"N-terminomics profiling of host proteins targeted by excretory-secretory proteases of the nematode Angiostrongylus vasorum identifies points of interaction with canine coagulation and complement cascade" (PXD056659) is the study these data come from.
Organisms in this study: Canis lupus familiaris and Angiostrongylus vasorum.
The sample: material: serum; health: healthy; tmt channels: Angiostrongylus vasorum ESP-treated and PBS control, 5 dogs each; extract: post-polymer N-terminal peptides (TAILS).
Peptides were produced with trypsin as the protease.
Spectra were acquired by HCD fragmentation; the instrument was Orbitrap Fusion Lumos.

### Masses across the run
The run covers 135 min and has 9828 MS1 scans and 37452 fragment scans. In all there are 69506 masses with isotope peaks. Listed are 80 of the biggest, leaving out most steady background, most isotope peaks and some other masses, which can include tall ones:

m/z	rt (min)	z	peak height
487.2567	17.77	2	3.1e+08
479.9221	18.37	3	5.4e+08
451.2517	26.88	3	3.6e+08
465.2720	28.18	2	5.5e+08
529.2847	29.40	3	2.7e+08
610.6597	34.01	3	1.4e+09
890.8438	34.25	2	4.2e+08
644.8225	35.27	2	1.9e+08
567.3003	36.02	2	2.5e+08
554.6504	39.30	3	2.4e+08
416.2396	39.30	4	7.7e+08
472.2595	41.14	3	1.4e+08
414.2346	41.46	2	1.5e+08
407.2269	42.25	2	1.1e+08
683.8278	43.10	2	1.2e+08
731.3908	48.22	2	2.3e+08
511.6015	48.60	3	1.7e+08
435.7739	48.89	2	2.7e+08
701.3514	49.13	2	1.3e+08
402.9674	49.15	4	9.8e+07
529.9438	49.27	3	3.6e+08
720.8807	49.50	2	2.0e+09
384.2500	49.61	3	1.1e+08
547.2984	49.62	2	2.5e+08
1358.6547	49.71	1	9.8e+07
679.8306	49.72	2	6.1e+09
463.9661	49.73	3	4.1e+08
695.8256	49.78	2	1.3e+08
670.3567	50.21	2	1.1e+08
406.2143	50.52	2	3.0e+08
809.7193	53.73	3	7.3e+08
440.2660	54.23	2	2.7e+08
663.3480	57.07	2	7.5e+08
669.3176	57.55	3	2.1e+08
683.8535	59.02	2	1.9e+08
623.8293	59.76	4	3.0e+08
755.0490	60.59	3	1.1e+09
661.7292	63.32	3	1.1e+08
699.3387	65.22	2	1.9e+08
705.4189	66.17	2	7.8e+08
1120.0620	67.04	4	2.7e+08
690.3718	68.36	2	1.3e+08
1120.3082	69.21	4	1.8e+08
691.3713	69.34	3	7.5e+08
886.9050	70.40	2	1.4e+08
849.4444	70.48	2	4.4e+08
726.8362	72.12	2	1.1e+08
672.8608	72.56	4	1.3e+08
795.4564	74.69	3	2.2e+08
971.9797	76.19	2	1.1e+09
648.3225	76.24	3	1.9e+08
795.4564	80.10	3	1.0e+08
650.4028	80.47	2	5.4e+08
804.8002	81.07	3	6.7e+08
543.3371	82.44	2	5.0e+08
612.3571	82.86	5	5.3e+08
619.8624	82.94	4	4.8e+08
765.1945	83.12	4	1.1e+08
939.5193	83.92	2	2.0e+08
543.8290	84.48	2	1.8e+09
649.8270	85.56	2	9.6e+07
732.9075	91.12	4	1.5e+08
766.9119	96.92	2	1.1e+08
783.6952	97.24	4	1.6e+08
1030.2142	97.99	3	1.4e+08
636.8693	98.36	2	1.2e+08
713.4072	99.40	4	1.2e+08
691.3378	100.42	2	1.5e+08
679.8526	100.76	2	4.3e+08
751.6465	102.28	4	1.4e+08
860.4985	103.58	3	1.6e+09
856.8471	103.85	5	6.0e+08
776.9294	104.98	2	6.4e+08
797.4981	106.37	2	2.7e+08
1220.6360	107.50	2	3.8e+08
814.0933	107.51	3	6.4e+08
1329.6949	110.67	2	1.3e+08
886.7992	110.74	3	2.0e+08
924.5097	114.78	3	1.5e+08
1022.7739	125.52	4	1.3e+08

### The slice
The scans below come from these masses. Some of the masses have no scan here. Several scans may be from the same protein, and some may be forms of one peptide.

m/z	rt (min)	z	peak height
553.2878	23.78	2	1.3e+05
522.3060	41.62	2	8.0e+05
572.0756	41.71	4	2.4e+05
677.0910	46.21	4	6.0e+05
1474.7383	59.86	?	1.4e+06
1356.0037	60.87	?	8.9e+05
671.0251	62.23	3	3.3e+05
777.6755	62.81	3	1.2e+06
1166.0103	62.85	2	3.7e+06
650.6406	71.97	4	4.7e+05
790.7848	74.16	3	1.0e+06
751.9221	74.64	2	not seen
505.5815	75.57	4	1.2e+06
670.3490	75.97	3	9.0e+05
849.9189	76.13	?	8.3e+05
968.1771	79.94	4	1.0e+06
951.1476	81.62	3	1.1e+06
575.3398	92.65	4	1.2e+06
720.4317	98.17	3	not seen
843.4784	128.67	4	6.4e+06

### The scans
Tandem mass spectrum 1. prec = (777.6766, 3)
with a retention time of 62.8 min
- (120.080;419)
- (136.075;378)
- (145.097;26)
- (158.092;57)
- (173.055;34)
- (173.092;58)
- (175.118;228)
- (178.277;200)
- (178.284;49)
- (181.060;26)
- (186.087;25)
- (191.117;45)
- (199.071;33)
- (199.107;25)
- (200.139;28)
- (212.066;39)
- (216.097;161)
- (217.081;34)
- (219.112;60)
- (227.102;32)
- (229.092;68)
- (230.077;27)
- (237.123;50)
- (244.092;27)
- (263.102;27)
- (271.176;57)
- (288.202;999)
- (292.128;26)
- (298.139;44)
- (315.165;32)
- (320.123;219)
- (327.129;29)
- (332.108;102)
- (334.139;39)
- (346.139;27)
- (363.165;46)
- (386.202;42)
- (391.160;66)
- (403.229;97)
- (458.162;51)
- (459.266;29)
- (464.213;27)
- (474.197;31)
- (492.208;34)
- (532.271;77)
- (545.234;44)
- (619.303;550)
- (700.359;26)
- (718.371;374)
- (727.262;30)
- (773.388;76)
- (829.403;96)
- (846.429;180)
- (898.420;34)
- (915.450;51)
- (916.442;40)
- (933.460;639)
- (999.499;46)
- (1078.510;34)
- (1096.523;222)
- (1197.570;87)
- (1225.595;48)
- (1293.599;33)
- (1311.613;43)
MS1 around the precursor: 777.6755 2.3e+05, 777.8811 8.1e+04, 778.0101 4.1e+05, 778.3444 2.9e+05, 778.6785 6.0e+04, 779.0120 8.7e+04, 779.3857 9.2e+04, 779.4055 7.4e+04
Best candidate: GDFATANNNDNTYSQVSEDLR
Match confidence: 99%
Source protein: Fibrinogen alpha chain (FGA, A0A8I3NBI4, Canis lupus)
Peak assignments: 120.08 is immonium F, 136.08 is immonium Y, 145.10 is AT-CO internal, 158.09 is y(1)-NH3, 173.06 is b(2), 173.09 is AT internal, 175.12 is y(1), 186.09 is AN internal, 191.12 is FA-CO internal, 199.07 is SE-H2O internal, 216.10 is NT internal, 217.08 is SE internal, 219.11 is FA internal, 229.09 is NN internal, 230.08 is ND internal, 263.10 is DF internal, 271.18 is y(2)-NH3, 288.20 is y(2), 292.13 is a(3), 315.17 is SQV internal, 320.12 is b(3), 332.11 is SED internal, 334.14 is DFA internal, 363.17 is a(4), 386.20 is y(3)-NH3, 391.16 is b(4), 403.23 is y(3), 458.16 is NNND internal, 464.21 is a(5), 474.20 is b(5)-H2O, 492.21 is b(5), 532.27 is y(4), 545.23 is b(6)-H2O, 619.30 is y(5), 700.36 is y(6)-H2O, 718.37 is y(6), 829.40 is y(7)-NH3, 846.43 is y(7), 915.45 is y(8)-H2O, 916.44 is y(8)-NH3, 933.46 is y(8), 1078.51 is y(9)-H2O, 1096.52 is y(9), 1197.57 is y(10), 1293.60 is y(11)-H2O, 1311.61 is y(11)

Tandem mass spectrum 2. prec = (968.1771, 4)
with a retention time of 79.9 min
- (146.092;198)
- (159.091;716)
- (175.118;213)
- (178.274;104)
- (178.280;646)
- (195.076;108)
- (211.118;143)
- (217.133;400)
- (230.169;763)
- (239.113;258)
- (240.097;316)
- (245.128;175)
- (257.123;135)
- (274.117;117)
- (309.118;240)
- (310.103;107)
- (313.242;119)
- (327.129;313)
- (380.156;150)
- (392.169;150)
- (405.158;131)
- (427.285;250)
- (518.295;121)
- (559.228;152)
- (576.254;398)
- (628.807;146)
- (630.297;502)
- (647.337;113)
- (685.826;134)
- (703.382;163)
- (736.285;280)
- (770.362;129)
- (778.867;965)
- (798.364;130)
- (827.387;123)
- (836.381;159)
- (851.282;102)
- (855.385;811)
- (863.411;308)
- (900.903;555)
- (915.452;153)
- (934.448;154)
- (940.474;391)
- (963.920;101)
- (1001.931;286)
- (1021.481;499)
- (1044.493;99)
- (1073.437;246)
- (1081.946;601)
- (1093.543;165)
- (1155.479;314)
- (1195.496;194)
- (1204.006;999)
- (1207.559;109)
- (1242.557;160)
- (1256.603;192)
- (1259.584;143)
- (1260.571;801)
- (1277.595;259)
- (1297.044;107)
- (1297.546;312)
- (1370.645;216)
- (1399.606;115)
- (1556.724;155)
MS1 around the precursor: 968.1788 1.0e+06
Best candidate: QQSAC[+57.0215]K[+229.1629]ETDWPFC[+57.0215]SDEDWNYK[+229.1629]C[+57.0215]PSGC[+57.0215]R
Match confidence: 99%
Source protein: Fibrinogen alpha chain (FGA, A0A8I3NBI4, Canis lupus)
Peak assignments: 159.09 is immonium W, 175.12 is y(1), 217.13 is PF-CO internal, 230.17 is whole tag, 239.11 is b(2)-H2O, 240.10 is b(2)-NH3, 245.13 is PF internal, 257.12 is b(2), 327.13 is b(3)-NH3, 392.17 is y(3), 405.16 is PFC[+57.0215] internal, 518.30 is C[+57.0215]K[+229.1629] internal, 559.23 is y(5)-NH3, 576.25 is y(5), 628.81 is y(8)++, 630.30 is b(9)-H2O++, 647.34 is C[+57.0215]K[+229.1629]E internal, 685.83 is y(9)++, 703.38 is K[+229.1629]ETD internal, 736.29 is y(6), 778.87 is y(10)++, 836.38 is y(11)++, 900.90 is y(12)++, 915.45 is b(6)-NH3, 963.92 is prec-NH3++++, 1001.93 is y(14)++, 1044.49 is b(7)-NH3, 1073.44 is y(15)-NH3++, 1081.95 is y(15)++, 1093.54 is y(7), 1155.48 is y(16)++, 1195.50 is y(17)-NH3++, 1204.01 is y(17)++, 1256.60 is y(8), 1259.58 is b(9)-H2O, 1260.57 is b(9)-NH3, 1277.60 is b(9), 1297.04 is y(18)++, 1297.55 is y(18)++ isotope, 1370.65 is y(9), 1556.72 is y(10)

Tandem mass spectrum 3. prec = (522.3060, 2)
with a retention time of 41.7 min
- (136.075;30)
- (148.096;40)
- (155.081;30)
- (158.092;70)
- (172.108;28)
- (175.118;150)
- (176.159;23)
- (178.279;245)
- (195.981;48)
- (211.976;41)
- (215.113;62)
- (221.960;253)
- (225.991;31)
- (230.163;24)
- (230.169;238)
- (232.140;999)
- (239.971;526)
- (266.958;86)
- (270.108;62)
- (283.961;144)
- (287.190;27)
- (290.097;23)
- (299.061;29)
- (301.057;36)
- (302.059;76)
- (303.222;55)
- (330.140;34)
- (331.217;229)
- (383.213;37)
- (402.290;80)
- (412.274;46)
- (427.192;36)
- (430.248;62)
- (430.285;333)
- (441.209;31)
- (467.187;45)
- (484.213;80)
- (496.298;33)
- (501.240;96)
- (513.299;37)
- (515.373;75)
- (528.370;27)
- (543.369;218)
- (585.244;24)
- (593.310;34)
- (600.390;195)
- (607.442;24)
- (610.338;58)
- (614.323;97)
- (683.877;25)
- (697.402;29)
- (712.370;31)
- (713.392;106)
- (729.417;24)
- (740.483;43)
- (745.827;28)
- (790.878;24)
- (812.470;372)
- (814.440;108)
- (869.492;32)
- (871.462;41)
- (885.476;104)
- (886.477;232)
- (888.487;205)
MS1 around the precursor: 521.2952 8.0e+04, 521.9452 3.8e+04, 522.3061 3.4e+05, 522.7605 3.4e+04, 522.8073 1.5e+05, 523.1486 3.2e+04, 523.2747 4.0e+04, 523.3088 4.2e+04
Best candidate: [+229.1629]-TVIGPDGR
Match confidence: 98%
Source protein: Fibrinogen alpha chain (FGA, A0A8I3NBI4, Canis lupus)
Peak assignments: 155.08 is GP internal, 158.09 is y(1)-NH3, 175.12 is y(1), 215.11 is y(2)-NH3, 230.17 is whole tag, 232.14 is y(2), 270.11 is GPD internal, 303.22 is a(1), 330.14 is y(3)-NH3, 331.22 is b(1), 402.29 is a(2), 412.27 is b(2)-H2O, 427.19 is y(4)-NH3, 430.29 is b(2), 484.21 is y(5)-NH3, 501.24 is y(5), 513.30 is prec-H2O++, 515.37 is a(3), 543.37 is b(3), 600.39 is b(4), 614.32 is y(6), 713.39 is y(7), 812.47 is b(6), 869.49 is b(7)

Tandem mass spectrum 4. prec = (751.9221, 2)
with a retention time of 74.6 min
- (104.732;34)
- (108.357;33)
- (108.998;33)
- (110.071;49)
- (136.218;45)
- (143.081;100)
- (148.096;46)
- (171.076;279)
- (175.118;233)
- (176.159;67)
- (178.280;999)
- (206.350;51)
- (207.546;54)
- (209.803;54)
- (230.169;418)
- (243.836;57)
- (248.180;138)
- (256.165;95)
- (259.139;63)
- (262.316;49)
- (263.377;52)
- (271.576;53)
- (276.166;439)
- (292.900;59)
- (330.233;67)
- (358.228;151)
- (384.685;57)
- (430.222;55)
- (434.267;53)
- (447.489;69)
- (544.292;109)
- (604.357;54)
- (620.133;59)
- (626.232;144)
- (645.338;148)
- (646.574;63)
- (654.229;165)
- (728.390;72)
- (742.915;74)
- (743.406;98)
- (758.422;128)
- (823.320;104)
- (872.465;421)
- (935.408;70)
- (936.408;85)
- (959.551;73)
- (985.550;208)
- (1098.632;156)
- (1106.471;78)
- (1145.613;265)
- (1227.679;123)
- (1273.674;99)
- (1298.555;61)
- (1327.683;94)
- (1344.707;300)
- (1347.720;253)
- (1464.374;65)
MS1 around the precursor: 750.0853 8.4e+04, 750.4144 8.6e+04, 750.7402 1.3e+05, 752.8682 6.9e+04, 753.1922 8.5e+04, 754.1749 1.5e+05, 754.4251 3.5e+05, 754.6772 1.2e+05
Best candidate: [+229.1629]-QGETLNLLETR
Match confidence: 99%
Source protein: Extracellular matrix protein 1 (ECM1, A0A8I3P5P0, Canis lupus)
Peak assignments: 175.12 is y(1), 230.17 is whole tag, 259.14 is y(2)-NH3, 276.17 is y(2), 330.23 is a(1), 358.23 is b(1), 544.29 is b(3), 645.34 is b(4), 728.39 is y(6)-NH3, 742.92 is prec-H2O++, 743.41 is prec-NH3++, 758.42 is b(5), 872.47 is b(6), 959.55 is y(8), 985.55 is b(7), 1098.63 is b(8), 1145.61 is y(10), 1227.68 is b(9)

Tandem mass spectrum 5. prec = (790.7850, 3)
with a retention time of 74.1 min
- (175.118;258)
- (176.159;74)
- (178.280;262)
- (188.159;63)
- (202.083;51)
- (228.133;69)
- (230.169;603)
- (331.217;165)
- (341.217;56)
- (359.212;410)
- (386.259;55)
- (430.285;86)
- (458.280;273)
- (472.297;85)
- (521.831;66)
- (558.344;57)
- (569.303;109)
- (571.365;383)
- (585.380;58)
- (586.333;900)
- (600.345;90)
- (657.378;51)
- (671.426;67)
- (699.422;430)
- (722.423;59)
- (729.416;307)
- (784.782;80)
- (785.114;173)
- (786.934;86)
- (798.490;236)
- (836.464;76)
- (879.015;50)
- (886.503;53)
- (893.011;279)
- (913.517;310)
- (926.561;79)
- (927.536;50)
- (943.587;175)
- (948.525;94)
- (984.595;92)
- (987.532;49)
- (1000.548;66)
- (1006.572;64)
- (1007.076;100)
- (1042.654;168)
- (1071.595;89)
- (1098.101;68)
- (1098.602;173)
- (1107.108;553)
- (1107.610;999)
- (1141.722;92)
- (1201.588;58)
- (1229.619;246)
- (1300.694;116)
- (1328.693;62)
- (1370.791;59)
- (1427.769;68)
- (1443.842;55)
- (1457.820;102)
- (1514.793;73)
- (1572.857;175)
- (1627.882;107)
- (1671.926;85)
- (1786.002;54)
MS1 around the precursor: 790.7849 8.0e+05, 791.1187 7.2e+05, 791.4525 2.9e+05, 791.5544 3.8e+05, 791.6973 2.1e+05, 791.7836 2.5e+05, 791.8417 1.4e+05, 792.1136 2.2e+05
Best candidate: [+229.1629]-EVQLGESGGELVK[+229.1629]PGGSLR
Match confidence: 40%
Peak assignments: 175.12 is y(1), 202.08 is SGG internal, 228.13 is VQ internal, 230.17 is whole tag, 331.22 is a(1), 341.22 is VQL internal, 359.21 is b(1), 430.29 is a(2), 458.28 is b(2), 472.30 is y(7)++, 521.83 is y(8)++, 558.34 is a(3), 586.33 is b(3), 671.43 is a(4), 699.42 is b(4), 784.78 is prec-H2O+++, 785.11 is prec-NH3+++, 836.46 is y(15)++, 893.01 is b(13)++, 926.56 is y(7)-NH3, 943.59 is y(7), 948.53 is y(17)-NH3++, 1006.57 is y(18)++, 1007.08 is y(18)++ isotope, 1042.65 is y(8), 1300.69 is a(11), 1328.69 is b(11), 1427.77 is b(12), 1671.93 is y(15)

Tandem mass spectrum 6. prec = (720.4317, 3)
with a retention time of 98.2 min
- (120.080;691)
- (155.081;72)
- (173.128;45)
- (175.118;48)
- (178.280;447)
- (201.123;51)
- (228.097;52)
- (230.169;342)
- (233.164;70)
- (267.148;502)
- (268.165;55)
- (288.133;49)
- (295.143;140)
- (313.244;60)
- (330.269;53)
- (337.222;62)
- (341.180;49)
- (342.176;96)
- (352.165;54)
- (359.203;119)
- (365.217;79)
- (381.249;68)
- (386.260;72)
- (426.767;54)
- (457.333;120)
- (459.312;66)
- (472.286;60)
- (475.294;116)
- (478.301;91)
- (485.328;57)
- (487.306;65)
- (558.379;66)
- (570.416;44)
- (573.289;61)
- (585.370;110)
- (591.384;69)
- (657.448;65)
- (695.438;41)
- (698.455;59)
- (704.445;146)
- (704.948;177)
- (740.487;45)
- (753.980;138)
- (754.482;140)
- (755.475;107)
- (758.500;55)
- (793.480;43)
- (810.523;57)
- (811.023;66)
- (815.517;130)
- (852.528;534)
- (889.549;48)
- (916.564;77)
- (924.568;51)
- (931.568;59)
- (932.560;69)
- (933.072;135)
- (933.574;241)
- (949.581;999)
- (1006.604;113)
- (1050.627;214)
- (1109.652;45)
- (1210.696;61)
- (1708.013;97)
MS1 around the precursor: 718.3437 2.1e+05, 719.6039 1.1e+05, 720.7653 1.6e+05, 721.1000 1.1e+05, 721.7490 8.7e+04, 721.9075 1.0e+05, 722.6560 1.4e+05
Best candidate: FFGTSIVK[+229.1629]TPPGILLPSR
Match confidence: 99%
Source protein: Fibrinogen alpha chain (FGA, A0A8I3NBI4, Canis lupus)
Peak assignments: 120.08 is immonium F, 155.08 is PG internal, 173.13 is SI-CO internal, 175.12 is y(1), 201.12 is SI internal, 230.17 is whole tag, 267.15 is a(2), 268.17 is PGI internal, 295.14 is b(2), 342.18 is y(3)-NH3, 352.17 is b(3), 359.20 is y(3), 365.22 is PPGI internal, 381.25 is PGIL internal, 426.77 is y(8)++, 457.33 is VK[+229.1629] internal, 459.31 is K[+229.1629]T internal, 472.29 is y(4), 475.29 is y(9)++, 478.30 is PPGIL internal, 558.38 is VK[+229.1629]T internal, 570.42 is IVK[+229.1629] internal, 585.37 is y(5), 591.38 is PPGILL internal, 657.45 is SIVK[+229.1629] internal, 695.44 is y(11)-H2O++, 698.46 is y(6), 704.45 is y(11)++, 704.95 is y(11)++ isotope, 753.98 is y(12)++, 754.48 is y(12)++ isotope, 755.48 is y(7), 810.52 is y(13)++, 811.02 is y(13)++ isotope, 852.53 is y(8), 931.57 is y(9)-H2O, 932.56 is y(9)-NH3, 933.07 is y(16)++, 933.57 is y(16)++ isotope, 949.58 is y(9), 1006.60 is y(17)++, 1050.63 is y(10), 1109.65 is b(8), 1210.70 is b(9)

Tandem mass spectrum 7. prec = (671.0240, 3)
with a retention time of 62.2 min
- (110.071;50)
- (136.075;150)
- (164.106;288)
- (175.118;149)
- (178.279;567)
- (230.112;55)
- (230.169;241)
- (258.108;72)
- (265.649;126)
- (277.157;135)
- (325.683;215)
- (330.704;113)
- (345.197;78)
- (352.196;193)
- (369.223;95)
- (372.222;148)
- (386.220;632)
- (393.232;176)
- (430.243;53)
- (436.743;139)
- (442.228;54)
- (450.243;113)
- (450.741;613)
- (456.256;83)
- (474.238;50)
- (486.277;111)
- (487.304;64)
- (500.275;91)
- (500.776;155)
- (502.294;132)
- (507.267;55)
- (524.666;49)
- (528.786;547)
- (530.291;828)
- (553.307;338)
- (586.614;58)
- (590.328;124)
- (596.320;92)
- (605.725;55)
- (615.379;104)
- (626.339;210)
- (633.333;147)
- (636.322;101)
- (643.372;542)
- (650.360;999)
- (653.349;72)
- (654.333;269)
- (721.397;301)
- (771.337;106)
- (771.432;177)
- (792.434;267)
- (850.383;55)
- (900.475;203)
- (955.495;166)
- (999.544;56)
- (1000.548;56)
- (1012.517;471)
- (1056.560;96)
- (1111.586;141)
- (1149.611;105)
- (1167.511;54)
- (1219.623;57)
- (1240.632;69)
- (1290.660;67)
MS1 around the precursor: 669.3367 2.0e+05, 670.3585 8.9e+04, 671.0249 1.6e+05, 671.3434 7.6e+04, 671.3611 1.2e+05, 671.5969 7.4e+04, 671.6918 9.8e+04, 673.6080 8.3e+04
Best candidate: [+229.1629]-YHIQEVGYAAPPSPPR
Match confidence: 99%
Source protein: Extracellular matrix protein 1 (ECM1, A0A8I3P5P0, Canis lupus)
Peak assignments: 110.07 is immonium H, 136.08 is immonium Y, 175.12 is y(1), 230.11 is QE-CO internal, 230.17 is whole tag, 258.11 is QE internal, 265.65 is b(2)++, 277.16 is y(5)++, 325.68 is y(6)++, 352.20 is y(3)-NH3, 369.22 is y(3), 386.22 is b(4)++, 393.23 is b(1), 442.23 is b(5)-NH3++, 450.74 is b(5)++, 456.26 is y(4), 500.28 is b(6)++, 502.29 is a(2), 528.79 is b(7)++, 530.29 is b(2), 553.31 is y(5), 615.38 is a(3), 633.33 is y(6)-NH3, 643.37 is b(3), 650.36 is y(6), 721.40 is y(7), 771.43 is b(4), 792.43 is y(8), 900.48 is b(5), 955.50 is y(9), 999.54 is b(6), 1000.55 is b(6) isotope, 1012.52 is y(10), 1056.56 is b(7), 1111.59 is y(11), 1219.62 is b(8), 1240.63 is y(12), 1290.66 is b(9)

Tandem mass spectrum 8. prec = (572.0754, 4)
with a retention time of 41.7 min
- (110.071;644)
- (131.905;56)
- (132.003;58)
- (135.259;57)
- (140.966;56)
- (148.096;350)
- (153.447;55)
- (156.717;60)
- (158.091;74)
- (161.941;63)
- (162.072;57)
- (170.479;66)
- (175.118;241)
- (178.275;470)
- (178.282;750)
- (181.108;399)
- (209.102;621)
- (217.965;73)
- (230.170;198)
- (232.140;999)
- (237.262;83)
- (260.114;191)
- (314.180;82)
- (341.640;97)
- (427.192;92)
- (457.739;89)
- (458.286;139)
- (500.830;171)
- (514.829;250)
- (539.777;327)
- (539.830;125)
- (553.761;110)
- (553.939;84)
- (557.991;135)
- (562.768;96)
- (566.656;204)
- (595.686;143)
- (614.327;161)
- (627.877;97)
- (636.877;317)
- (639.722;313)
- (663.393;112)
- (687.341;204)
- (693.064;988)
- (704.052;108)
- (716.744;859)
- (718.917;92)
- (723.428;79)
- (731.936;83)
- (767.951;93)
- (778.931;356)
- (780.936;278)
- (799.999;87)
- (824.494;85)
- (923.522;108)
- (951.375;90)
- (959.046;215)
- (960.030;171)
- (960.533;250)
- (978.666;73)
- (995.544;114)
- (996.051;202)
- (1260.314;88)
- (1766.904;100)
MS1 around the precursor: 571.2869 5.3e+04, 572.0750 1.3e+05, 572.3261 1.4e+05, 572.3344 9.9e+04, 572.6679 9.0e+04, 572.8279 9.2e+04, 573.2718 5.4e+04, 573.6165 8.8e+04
Compared with scan 3, this peptide measures about 1241.68 Da heavier. Recurring here: that scan's y(1), y(2) and y(6).
Best candidate: HAC[+57.0215]SK[+229.1629]TVTK[+229.1629]TVIGPDGR
Match confidence: 99%
Source protein: Fibrinogen alpha chain (FGA, A0A8I3NBI4, Canis lupus)
Peak assignments: 110.07 is immonium H, 158.09 is y(1)-NH3, 175.12 is y(1), 181.11 is a(2), 209.10 is b(2), 230.17 is whole tag, 232.14 is y(2), 427.19 is y(4)-NH3, 457.74 is b(6)++, 557.99 is b(11)+++, 595.69 is b(12)+++, 614.33 is y(6), 627.88 is y(10)-H2O++, 636.88 is y(10)++, 639.72 is y(14)+++, 693.06 is y(15)+++, 716.74 is y(16)+++

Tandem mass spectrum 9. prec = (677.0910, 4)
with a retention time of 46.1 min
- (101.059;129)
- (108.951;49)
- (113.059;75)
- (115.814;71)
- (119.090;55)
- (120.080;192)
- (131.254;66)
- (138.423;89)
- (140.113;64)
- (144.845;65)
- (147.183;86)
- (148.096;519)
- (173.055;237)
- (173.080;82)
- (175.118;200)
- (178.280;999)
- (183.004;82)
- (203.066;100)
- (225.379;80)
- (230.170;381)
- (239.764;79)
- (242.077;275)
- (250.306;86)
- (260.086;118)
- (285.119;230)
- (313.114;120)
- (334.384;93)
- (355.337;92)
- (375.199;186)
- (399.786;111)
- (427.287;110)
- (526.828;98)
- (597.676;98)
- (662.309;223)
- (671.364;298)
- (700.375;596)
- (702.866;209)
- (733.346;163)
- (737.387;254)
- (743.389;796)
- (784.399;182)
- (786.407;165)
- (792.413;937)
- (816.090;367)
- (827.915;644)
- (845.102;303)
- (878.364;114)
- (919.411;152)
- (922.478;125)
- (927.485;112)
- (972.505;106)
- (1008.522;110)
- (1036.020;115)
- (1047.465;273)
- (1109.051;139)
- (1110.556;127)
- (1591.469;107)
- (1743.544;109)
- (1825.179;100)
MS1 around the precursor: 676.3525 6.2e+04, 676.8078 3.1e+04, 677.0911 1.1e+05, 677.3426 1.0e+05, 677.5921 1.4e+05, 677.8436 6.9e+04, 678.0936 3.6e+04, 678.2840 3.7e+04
Best candidate: GDSAFESK[+229.1629]SYK[+229.1629]GAGEAGTEAER
Match confidence: 99%
Source protein: Fibrinogen alpha chain (FGA, A0A8I3NBI4, Canis lupus)
Peak assignments: 120.08 is immonium F, 173.06 is b(2), 175.12 is y(1), 203.07 is DS internal, 230.17 is whole tag, 242.08 is b(3)-H2O, 260.09 is b(3), 313.11 is b(4)-H2O, 375.20 is y(3), 662.31 is y(6), 671.36 is y(15)+++, 700.38 is y(16)+++, 702.87 is y(12)++, 733.35 is y(7), 743.39 is y(17)+++, 784.40 is y(13)++, 792.41 is y(18)+++, 816.09 is y(19)+++, 827.92 is y(14)++, 845.10 is y(20)+++, 919.41 is y(9), 922.48 is b(14)++, 1047.47 is y(11)

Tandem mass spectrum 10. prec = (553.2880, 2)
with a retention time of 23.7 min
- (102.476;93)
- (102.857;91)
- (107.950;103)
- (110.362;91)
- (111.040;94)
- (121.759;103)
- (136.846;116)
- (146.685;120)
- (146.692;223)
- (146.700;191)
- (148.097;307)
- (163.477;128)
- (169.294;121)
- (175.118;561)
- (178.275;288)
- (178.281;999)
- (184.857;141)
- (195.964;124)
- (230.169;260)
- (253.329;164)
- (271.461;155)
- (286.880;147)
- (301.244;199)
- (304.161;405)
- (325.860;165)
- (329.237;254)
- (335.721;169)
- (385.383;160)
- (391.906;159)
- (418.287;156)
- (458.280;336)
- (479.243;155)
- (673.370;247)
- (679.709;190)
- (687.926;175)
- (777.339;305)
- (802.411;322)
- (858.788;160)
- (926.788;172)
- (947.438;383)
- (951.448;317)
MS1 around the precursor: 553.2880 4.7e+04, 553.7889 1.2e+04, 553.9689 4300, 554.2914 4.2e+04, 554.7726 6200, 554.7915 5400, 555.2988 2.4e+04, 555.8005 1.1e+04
Best candidate: [+229.1629]-VETNEER
Match confidence: 95%
Source protein: Vitellogenin domain-containing protein (A0A0K0CZE1, Angiostrongylus cantonensis)
Peak assignments: 175.12 is y(1), 230.17 is whole tag, 301.24 is a(1), 304.16 is y(2), 329.24 is b(1), 458.28 is b(2), 673.37 is b(4), 777.34 is y(6), 802.41 is b(5)

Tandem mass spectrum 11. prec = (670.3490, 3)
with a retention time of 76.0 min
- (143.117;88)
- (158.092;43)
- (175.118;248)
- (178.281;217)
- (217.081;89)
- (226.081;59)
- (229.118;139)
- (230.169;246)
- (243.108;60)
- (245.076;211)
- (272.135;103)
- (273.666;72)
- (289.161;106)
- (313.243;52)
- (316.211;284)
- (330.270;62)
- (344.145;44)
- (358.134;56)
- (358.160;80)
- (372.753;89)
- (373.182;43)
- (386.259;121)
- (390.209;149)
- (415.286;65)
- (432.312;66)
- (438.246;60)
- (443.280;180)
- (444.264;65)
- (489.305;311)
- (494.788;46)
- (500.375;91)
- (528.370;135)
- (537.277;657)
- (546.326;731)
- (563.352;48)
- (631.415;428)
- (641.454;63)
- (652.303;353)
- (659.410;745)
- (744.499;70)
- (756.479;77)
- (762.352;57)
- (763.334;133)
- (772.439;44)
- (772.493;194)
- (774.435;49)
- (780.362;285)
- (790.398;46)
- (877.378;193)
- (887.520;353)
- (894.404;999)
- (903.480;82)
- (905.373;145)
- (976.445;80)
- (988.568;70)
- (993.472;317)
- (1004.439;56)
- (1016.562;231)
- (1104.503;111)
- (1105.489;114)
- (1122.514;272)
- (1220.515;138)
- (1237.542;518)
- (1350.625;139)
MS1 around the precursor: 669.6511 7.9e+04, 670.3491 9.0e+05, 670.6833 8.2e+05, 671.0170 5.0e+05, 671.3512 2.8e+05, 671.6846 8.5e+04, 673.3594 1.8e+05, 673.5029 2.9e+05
Best candidate: MK[+229.1629]GLIDEVNQDFTNR
Match confidence: 99%
Source protein: Fibrinogen alpha chain (FGA, A0A8I3NBI4, Canis lupus)
Peak assignments: 158.09 is y(1)-NH3, 175.12 is y(1), 217.08 is DE-CO internal, 229.12 is ID internal, 230.17 is whole tag, 243.11 is NQ internal, 245.08 is DE internal, 272.14 is y(2)-NH3, 273.67 is b(3)++, 289.16 is y(2), 344.15 is DEV internal, 358.13 is NQD internal, 358.16 is IDE internal, 373.18 is y(3)-NH3, 390.21 is y(3), 415.29 is K[+229.1629]G internal, 444.26 is b(6)++, 489.31 is b(2), 528.37 is K[+229.1629]GL internal, 537.28 is y(4), 546.33 is b(3), 631.42 is a(4), 641.45 is K[+229.1629]GLI internal, 652.30 is y(5), 659.41 is b(4), 744.50 is a(5), 762.35 is y(6)-H2O, 763.33 is y(6)-NH3, 772.49 is b(5), 780.36 is y(6), 877.38 is y(7)-NH3, 887.52 is b(6), 894.40 is y(7), 976.45 is y(8)-NH3, 988.57 is a(7), 993.47 is y(8), 1016.56 is b(7), 1104.50 is y(9)-H2O, 1105.49 is y(9)-NH3, 1122.51 is y(9), 1220.52 is y(10)-NH3, 1237.54 is y(10), 1350.63 is y(11)

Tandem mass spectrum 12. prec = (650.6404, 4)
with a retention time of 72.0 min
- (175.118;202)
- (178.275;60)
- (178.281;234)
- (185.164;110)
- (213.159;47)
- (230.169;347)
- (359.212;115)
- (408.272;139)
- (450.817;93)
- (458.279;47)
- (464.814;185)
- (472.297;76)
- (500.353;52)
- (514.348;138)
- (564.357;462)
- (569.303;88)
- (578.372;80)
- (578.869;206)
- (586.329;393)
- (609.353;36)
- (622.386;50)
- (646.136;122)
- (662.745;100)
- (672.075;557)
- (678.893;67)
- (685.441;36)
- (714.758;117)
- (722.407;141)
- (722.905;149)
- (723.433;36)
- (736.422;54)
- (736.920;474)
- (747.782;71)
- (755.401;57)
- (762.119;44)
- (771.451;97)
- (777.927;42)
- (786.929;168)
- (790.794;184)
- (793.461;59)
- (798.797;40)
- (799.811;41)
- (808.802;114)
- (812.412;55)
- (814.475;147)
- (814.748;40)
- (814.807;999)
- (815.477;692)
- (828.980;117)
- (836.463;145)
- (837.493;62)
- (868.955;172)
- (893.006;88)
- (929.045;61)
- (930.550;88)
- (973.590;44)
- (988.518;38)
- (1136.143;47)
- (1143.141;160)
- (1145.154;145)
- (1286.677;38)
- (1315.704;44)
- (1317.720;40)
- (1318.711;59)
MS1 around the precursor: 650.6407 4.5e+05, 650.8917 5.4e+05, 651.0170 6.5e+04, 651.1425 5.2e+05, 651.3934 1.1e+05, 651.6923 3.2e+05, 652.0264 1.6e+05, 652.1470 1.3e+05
Best candidate: [+229.1629]-EVK[+229.1629]LVESGGDLAK[+229.1629]PGGSLR
Match confidence: 75%
Peak assignments: 175.12 is y(1), 185.16 is LV-CO internal, 213.16 is LV internal, 230.17 is whole tag, 359.21 is b(1), 408.27 is b(3)++, 458.28 is b(2), 464.81 is b(4)++, 472.30 is y(7)++, 514.35 is b(5)++, 564.36 is y(9)++, 569.30 is y(6)-NH3, 578.87 is b(6)++, 586.33 is y(6), 622.39 is b(7)++, 646.14 is prec-H2O++++, 672.08 is b(13)+++, 678.89 is y(12)++, 714.76 is y(17)+++, 722.41 is y(13)++, 722.91 is y(13)++ isotope, 723.43 is b(15)+++, 736.92 is b(10)++, 747.78 is y(18)+++, 771.45 is b(17)+++, 777.93 is y(14)-H2O++, 786.93 is y(14)++, 793.46 is b(11)++, 828.98 is b(12)++, 836.46 is y(15)++, 893.01 is y(16)++

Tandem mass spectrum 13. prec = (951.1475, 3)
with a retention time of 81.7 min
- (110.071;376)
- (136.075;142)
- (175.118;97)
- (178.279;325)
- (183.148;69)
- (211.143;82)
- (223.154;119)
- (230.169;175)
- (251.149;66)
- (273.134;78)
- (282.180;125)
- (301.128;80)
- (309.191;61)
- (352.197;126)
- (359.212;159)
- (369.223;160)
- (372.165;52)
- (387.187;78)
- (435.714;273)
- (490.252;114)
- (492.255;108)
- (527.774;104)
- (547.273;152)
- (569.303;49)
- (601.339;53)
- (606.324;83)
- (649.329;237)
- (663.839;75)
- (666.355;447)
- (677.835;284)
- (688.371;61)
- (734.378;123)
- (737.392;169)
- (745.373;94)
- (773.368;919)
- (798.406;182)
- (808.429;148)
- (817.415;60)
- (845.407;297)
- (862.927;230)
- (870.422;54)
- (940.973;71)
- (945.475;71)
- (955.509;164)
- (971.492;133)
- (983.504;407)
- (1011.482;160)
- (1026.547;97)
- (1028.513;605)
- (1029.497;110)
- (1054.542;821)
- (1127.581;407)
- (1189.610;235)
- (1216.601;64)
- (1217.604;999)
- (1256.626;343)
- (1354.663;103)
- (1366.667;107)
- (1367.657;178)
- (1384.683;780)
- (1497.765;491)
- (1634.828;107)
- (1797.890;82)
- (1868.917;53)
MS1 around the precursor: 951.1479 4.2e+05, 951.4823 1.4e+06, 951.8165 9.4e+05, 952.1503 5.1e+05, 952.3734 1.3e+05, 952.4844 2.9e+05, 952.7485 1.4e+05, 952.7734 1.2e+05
Best candidate: [+229.1629]-EMGPEPLAYHIQEVGYAAPP[+15.9949]SPPR
Match confidence: 70%
Source protein: Extracellular matrix protein 1 (ECM1, A0A8I3P5P0, Canis lupus), if the peptide is right
Peak assignments: 110.07 is immonium H, 136.08 is immonium Y, 175.12 is y(1), 183.15 is PL-CO internal, 211.14 is PL internal, 223.15 is HI-CO internal, 230.17 is whole tag, 251.15 is HI internal, 273.13 is YH-CO internal, 282.18 is PLA internal, 301.13 is YH internal, 352.20 is y(3)-NH3, 359.21 is b(1), 369.22 is y(3), 372.17 is AYH internal, 490.25 is b(2), 547.27 is b(3), 569.30 is y(5), 649.33 is y(6)-NH3, 666.36 is y(6), 677.84 is b(10)++, 734.38 is b(11)++, 737.39 is y(7), 745.37 is a(5), 773.37 is b(5), 798.41 is b(12)++, 808.43 is y(8), 862.93 is b(13)++, 870.42 is b(6), 940.97 is b(15)++, 945.48 is prec-NH3+++, 955.51 is a(7), 971.49 is y(9), 983.50 is b(7), 1011.48 is y(10)-NH3, 1026.55 is a(8), 1028.51 is y(10), 1054.54 is b(8), 1127.58 is y(11), 1189.61 is a(9), 1217.60 is b(9), 1256.63 is y(12), 1354.66 is b(10), 1366.67 is y(13)-H2O, 1367.66 is y(13)-NH3, 1384.68 is y(13), 1497.77 is y(14), 1634.83 is y(15), 1797.89 is y(16), 1868.92 is y(17)

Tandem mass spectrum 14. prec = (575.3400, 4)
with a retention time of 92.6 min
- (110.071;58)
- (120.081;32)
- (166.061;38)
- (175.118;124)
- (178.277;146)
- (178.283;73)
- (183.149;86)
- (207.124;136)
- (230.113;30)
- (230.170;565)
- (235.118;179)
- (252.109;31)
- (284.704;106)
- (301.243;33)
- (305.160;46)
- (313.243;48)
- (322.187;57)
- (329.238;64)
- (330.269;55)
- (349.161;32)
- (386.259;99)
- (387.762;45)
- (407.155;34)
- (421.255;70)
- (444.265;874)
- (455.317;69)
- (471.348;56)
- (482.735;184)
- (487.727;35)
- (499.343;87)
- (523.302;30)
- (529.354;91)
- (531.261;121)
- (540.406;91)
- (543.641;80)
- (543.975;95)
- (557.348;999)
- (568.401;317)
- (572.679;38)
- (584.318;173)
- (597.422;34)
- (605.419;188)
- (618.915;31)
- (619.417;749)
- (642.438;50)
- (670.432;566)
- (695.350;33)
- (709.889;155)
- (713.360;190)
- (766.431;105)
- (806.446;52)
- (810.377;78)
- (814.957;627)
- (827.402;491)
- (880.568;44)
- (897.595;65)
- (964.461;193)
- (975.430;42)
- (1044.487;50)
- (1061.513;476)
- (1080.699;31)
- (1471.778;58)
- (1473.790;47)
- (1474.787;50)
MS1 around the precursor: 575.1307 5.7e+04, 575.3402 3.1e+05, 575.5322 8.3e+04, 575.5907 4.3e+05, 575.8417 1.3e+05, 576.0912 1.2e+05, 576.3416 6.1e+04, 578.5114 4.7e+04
Best candidate: [+229.1629]-VDLLPLK[+229.1629]PHNEYVFR
Match confidence: 99%
Source protein: Vitellogenin domain-containing protein (A0A0K0CZE1, Angiostrongylus cantonensis)
Peak assignments: 110.07 is immonium H, 120.08 is immonium F, 175.12 is y(1), 207.12 is PH-CO internal, 230.17 is whole tag, 235.12 is PH internal, 252.11 is HN internal, 301.24 is a(1), 305.16 is y(2)-NH3, 322.19 is y(2), 329.24 is b(1), 349.16 is PHN internal, 407.16 is NEY internal, 421.26 is y(3), 444.27 is b(2), 455.32 is K[+229.1629]P internal, 471.35 is LK[+229.1629] internal, 482.74 is y(7)++, 529.35 is a(3), 531.26 is y(8)++, 543.64 is y(11)+++, 543.98 is y(11)+++ isotope, 557.35 is b(3), 568.40 is PLK[+229.1629] internal, 584.32 is y(4), 619.42 is b(7)++, 642.44 is a(4), 670.43 is b(4), 695.35 is y(5)-H2O, 709.89 is y(9)++, 713.36 is y(5), 766.43 is y(10)++, 806.45 is y(11)-NH3++, 810.38 is y(6)-NH3, 814.96 is y(11)++, 827.40 is y(6), 880.57 is b(6), 964.46 is y(7), 1044.49 is y(8)-NH3, 1061.51 is y(8)

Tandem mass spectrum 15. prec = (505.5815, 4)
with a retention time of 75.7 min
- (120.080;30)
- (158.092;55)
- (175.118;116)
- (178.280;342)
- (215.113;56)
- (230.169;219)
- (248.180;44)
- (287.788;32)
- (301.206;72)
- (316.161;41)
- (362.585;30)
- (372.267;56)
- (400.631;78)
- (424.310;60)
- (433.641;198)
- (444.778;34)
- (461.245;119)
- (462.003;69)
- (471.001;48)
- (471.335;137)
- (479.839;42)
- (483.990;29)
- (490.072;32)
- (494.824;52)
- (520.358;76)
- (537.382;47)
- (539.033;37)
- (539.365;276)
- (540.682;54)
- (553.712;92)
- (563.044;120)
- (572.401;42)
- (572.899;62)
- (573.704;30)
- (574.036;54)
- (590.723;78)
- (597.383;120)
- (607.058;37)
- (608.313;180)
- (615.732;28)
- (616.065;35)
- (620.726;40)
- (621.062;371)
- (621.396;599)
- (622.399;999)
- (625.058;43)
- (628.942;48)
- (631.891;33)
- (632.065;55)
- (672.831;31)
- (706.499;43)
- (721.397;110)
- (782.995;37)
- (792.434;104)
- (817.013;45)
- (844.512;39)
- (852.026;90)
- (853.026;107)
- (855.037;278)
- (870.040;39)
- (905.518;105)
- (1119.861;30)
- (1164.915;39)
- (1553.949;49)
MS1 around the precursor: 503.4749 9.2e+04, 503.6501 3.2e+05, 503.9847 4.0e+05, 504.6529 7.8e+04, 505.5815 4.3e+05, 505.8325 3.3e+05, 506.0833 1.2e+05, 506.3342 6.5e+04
Best candidate: [+229.1629]-AVK[+229.1629]K[+229.1629]IAIFGATGR
Match confidence: 99%
Source protein: Biliverdin reductase B (BLVRB, A0A8C0SBH4, Canis lupus)
Peak assignments: 120.08 is immonium F, 158.09 is y(1)-NH3, 175.12 is y(1), 215.11 is y(2)-NH3, 230.17 is whole tag, 301.21 is b(1), 316.16 is y(3)-NH3, 372.27 is b(4)+++, 433.64 is b(6)+++, 461.25 is y(5), 471.34 is b(7)+++, 520.36 is b(8)+++, 539.37 is b(9)+++, 540.68 is y(11)+++, 563.04 is b(10)+++, 573.70 is y(12)+++, 574.04 is y(12)+++ isotope, 608.31 is y(6), 615.73 is b(12)+++, 616.07 is b(12)+++ isotope, 631.89 is y(10)++, 706.50 is b(7)++, 721.40 is y(7), 792.43 is y(8), 905.52 is y(9)

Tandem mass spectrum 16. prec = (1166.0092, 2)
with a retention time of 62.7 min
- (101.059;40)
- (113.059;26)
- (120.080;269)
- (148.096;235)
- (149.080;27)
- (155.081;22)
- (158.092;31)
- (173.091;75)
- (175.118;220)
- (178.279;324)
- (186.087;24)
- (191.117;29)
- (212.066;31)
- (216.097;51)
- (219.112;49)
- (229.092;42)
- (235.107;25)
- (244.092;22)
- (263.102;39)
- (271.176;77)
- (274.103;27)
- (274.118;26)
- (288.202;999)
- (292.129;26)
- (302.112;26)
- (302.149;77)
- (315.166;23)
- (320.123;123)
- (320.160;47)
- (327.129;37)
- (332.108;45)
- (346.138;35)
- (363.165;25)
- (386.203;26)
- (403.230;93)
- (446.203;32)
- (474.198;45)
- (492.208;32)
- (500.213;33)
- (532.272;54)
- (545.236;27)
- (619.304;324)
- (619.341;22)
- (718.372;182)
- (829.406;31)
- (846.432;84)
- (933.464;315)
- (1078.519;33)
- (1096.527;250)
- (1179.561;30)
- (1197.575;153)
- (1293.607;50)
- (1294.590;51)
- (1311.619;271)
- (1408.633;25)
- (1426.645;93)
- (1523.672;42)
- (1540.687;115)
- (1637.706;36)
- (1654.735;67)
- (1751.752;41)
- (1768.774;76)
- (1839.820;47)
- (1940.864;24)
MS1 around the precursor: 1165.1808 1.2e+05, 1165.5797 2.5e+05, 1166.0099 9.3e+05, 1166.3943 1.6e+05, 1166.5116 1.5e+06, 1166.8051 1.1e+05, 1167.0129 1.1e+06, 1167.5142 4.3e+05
Same neutral mass as scan 1, in a different charge state and at about the same time. The peaks in common include that scan's y(4), y(5), y(6), y(7), y(8), y(9), y(10) and y(11).
Best candidate: GDFATANNNDNTYSQVSEDLR
Match confidence: 99%
Source protein: Fibrinogen alpha chain (FGA, A0A8I3NBI4, Canis lupus)
Peak assignments: 120.08 is immonium F, 155.08 is AT-H2O internal, 158.09 is y(1)-NH3, 173.09 is AT internal, 175.12 is y(1), 186.09 is AN internal, 191.12 is FA-CO internal, 216.10 is NT internal, 219.11 is FA internal, 229.09 is NN internal, 235.11 is DF-CO internal, 263.10 is DF internal, 271.18 is y(2)-NH3, 288.20 is y(2), 292.13 is a(3), 302.11 is b(3)-H2O, 302.15 is FAT-H2O internal, 315.17 is SQV internal, 320.12 is b(3), 320.16 is FAT internal, 332.11 is SED internal, 386.20 is y(3)-NH3, 403.23 is y(3), 474.20 is b(5)-H2O, 492.21 is b(5), 532.27 is y(4), 545.24 is b(6)-H2O, 619.30 is y(5), 718.37 is y(6), 829.41 is y(7)-NH3, 846.43 is y(7), 933.46 is y(8), 1078.52 is y(9)-H2O, 1096.53 is y(9), 1179.56 is y(10)-H2O, 1197.58 is y(10), 1293.61 is y(11)-H2O, 1294.59 is y(11)-NH3, 1311.62 is y(11), 1408.63 is y(12)-H2O, 1426.65 is y(12), 1523.67 is y(13)-NH3, 1540.69 is y(13), 1637.71 is y(14)-NH3, 1654.74 is y(14), 1751.75 is y(15)-NH3, 1768.77 is y(15), 1839.82 is y(16), 1940.86 is y(17)

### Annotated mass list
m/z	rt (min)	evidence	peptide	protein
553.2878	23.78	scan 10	[+229.1629]-VETNEER	Vitellogenin domain-containing protein (A0A0K0CZE1)
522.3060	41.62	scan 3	[+229.1629]-TVIGPDGR	FGA
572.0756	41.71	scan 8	HAC[+57.0215]SK[+229.1629]TVTK[+229.1629]TVIGPDGR	FGA
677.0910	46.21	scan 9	GDSAFESK[+229.1629]SYK[+229.1629]GAGEAGTEAER	FGA
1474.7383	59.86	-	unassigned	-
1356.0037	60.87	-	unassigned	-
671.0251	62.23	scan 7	[+229.1629]-YHIQEVGYAAPPSPPR	ECM1
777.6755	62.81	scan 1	GDFATANNNDNTYSQVSEDLR	FGA
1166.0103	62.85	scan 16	GDFATANNNDNTYSQVSEDLR	FGA
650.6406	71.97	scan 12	[+229.1629]-EVK[+229.1629]LVESGGDLAK[+229.1629]PGGSLR (uncertain)	-
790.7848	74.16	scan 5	[+229.1629]-EVQLGESGGELVK[+229.1629]PGGSLR (only a guess)	-
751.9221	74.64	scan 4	[+229.1629]-QGETLNLLETR	ECM1
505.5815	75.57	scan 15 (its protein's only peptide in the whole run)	[+229.1629]-AVK[+229.1629]K[+229.1629]IAIFGATGR	BLVRB (rests on one peptide)
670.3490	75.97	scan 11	MK[+229.1629]GLIDEVNQDFTNR	FGA
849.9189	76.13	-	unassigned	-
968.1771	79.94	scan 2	QQSAC[+57.0215]K[+229.1629]ETDWPFC[+57.0215]SDEDWNYK[+229.1629]C[+57.0215]PSGC[+57.0215]R	FGA
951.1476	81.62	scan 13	[+229.1629]-EMGPEPLAYHIQEVGYAAPP[+15.9949]SPPR (uncertain)	ECM1, if the peptide is right
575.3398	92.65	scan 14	[+229.1629]-VDLLPLK[+229.1629]PHNEYVFR	Vitellogenin domain-containing protein (A0A0K0CZE1)
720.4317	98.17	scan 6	FFGTSIVK[+229.1629]TPPGILLPSR	FGA
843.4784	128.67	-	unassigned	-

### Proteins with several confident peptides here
- Scans 1, 2, 3, 6, 8, 9, 11 and 16: 7 peptides of Fibrinogen alpha chain (FGA, A0A8I3NBI4, Canis lupus). These scans cover residues 43-84, 115-135, 509-525, 565-582 and 630-651 of its 907 residues.
- Scans 4 and 7: 2 peptides of Extracellular matrix protein 1 (ECM1, A0A8I3P5P0, Canis lupus). These scans cover residues 40-55 and 228-238 of its 584 residues. Scan 13 may belong here too.
- Scans 10 and 14: 2 peptides of Vitellogenin domain-containing protein (A0A0K0CZE1, Angiostrongylus cantonensis). These scans cover residues 18-32 and 1492-1498 of its 1605 residues.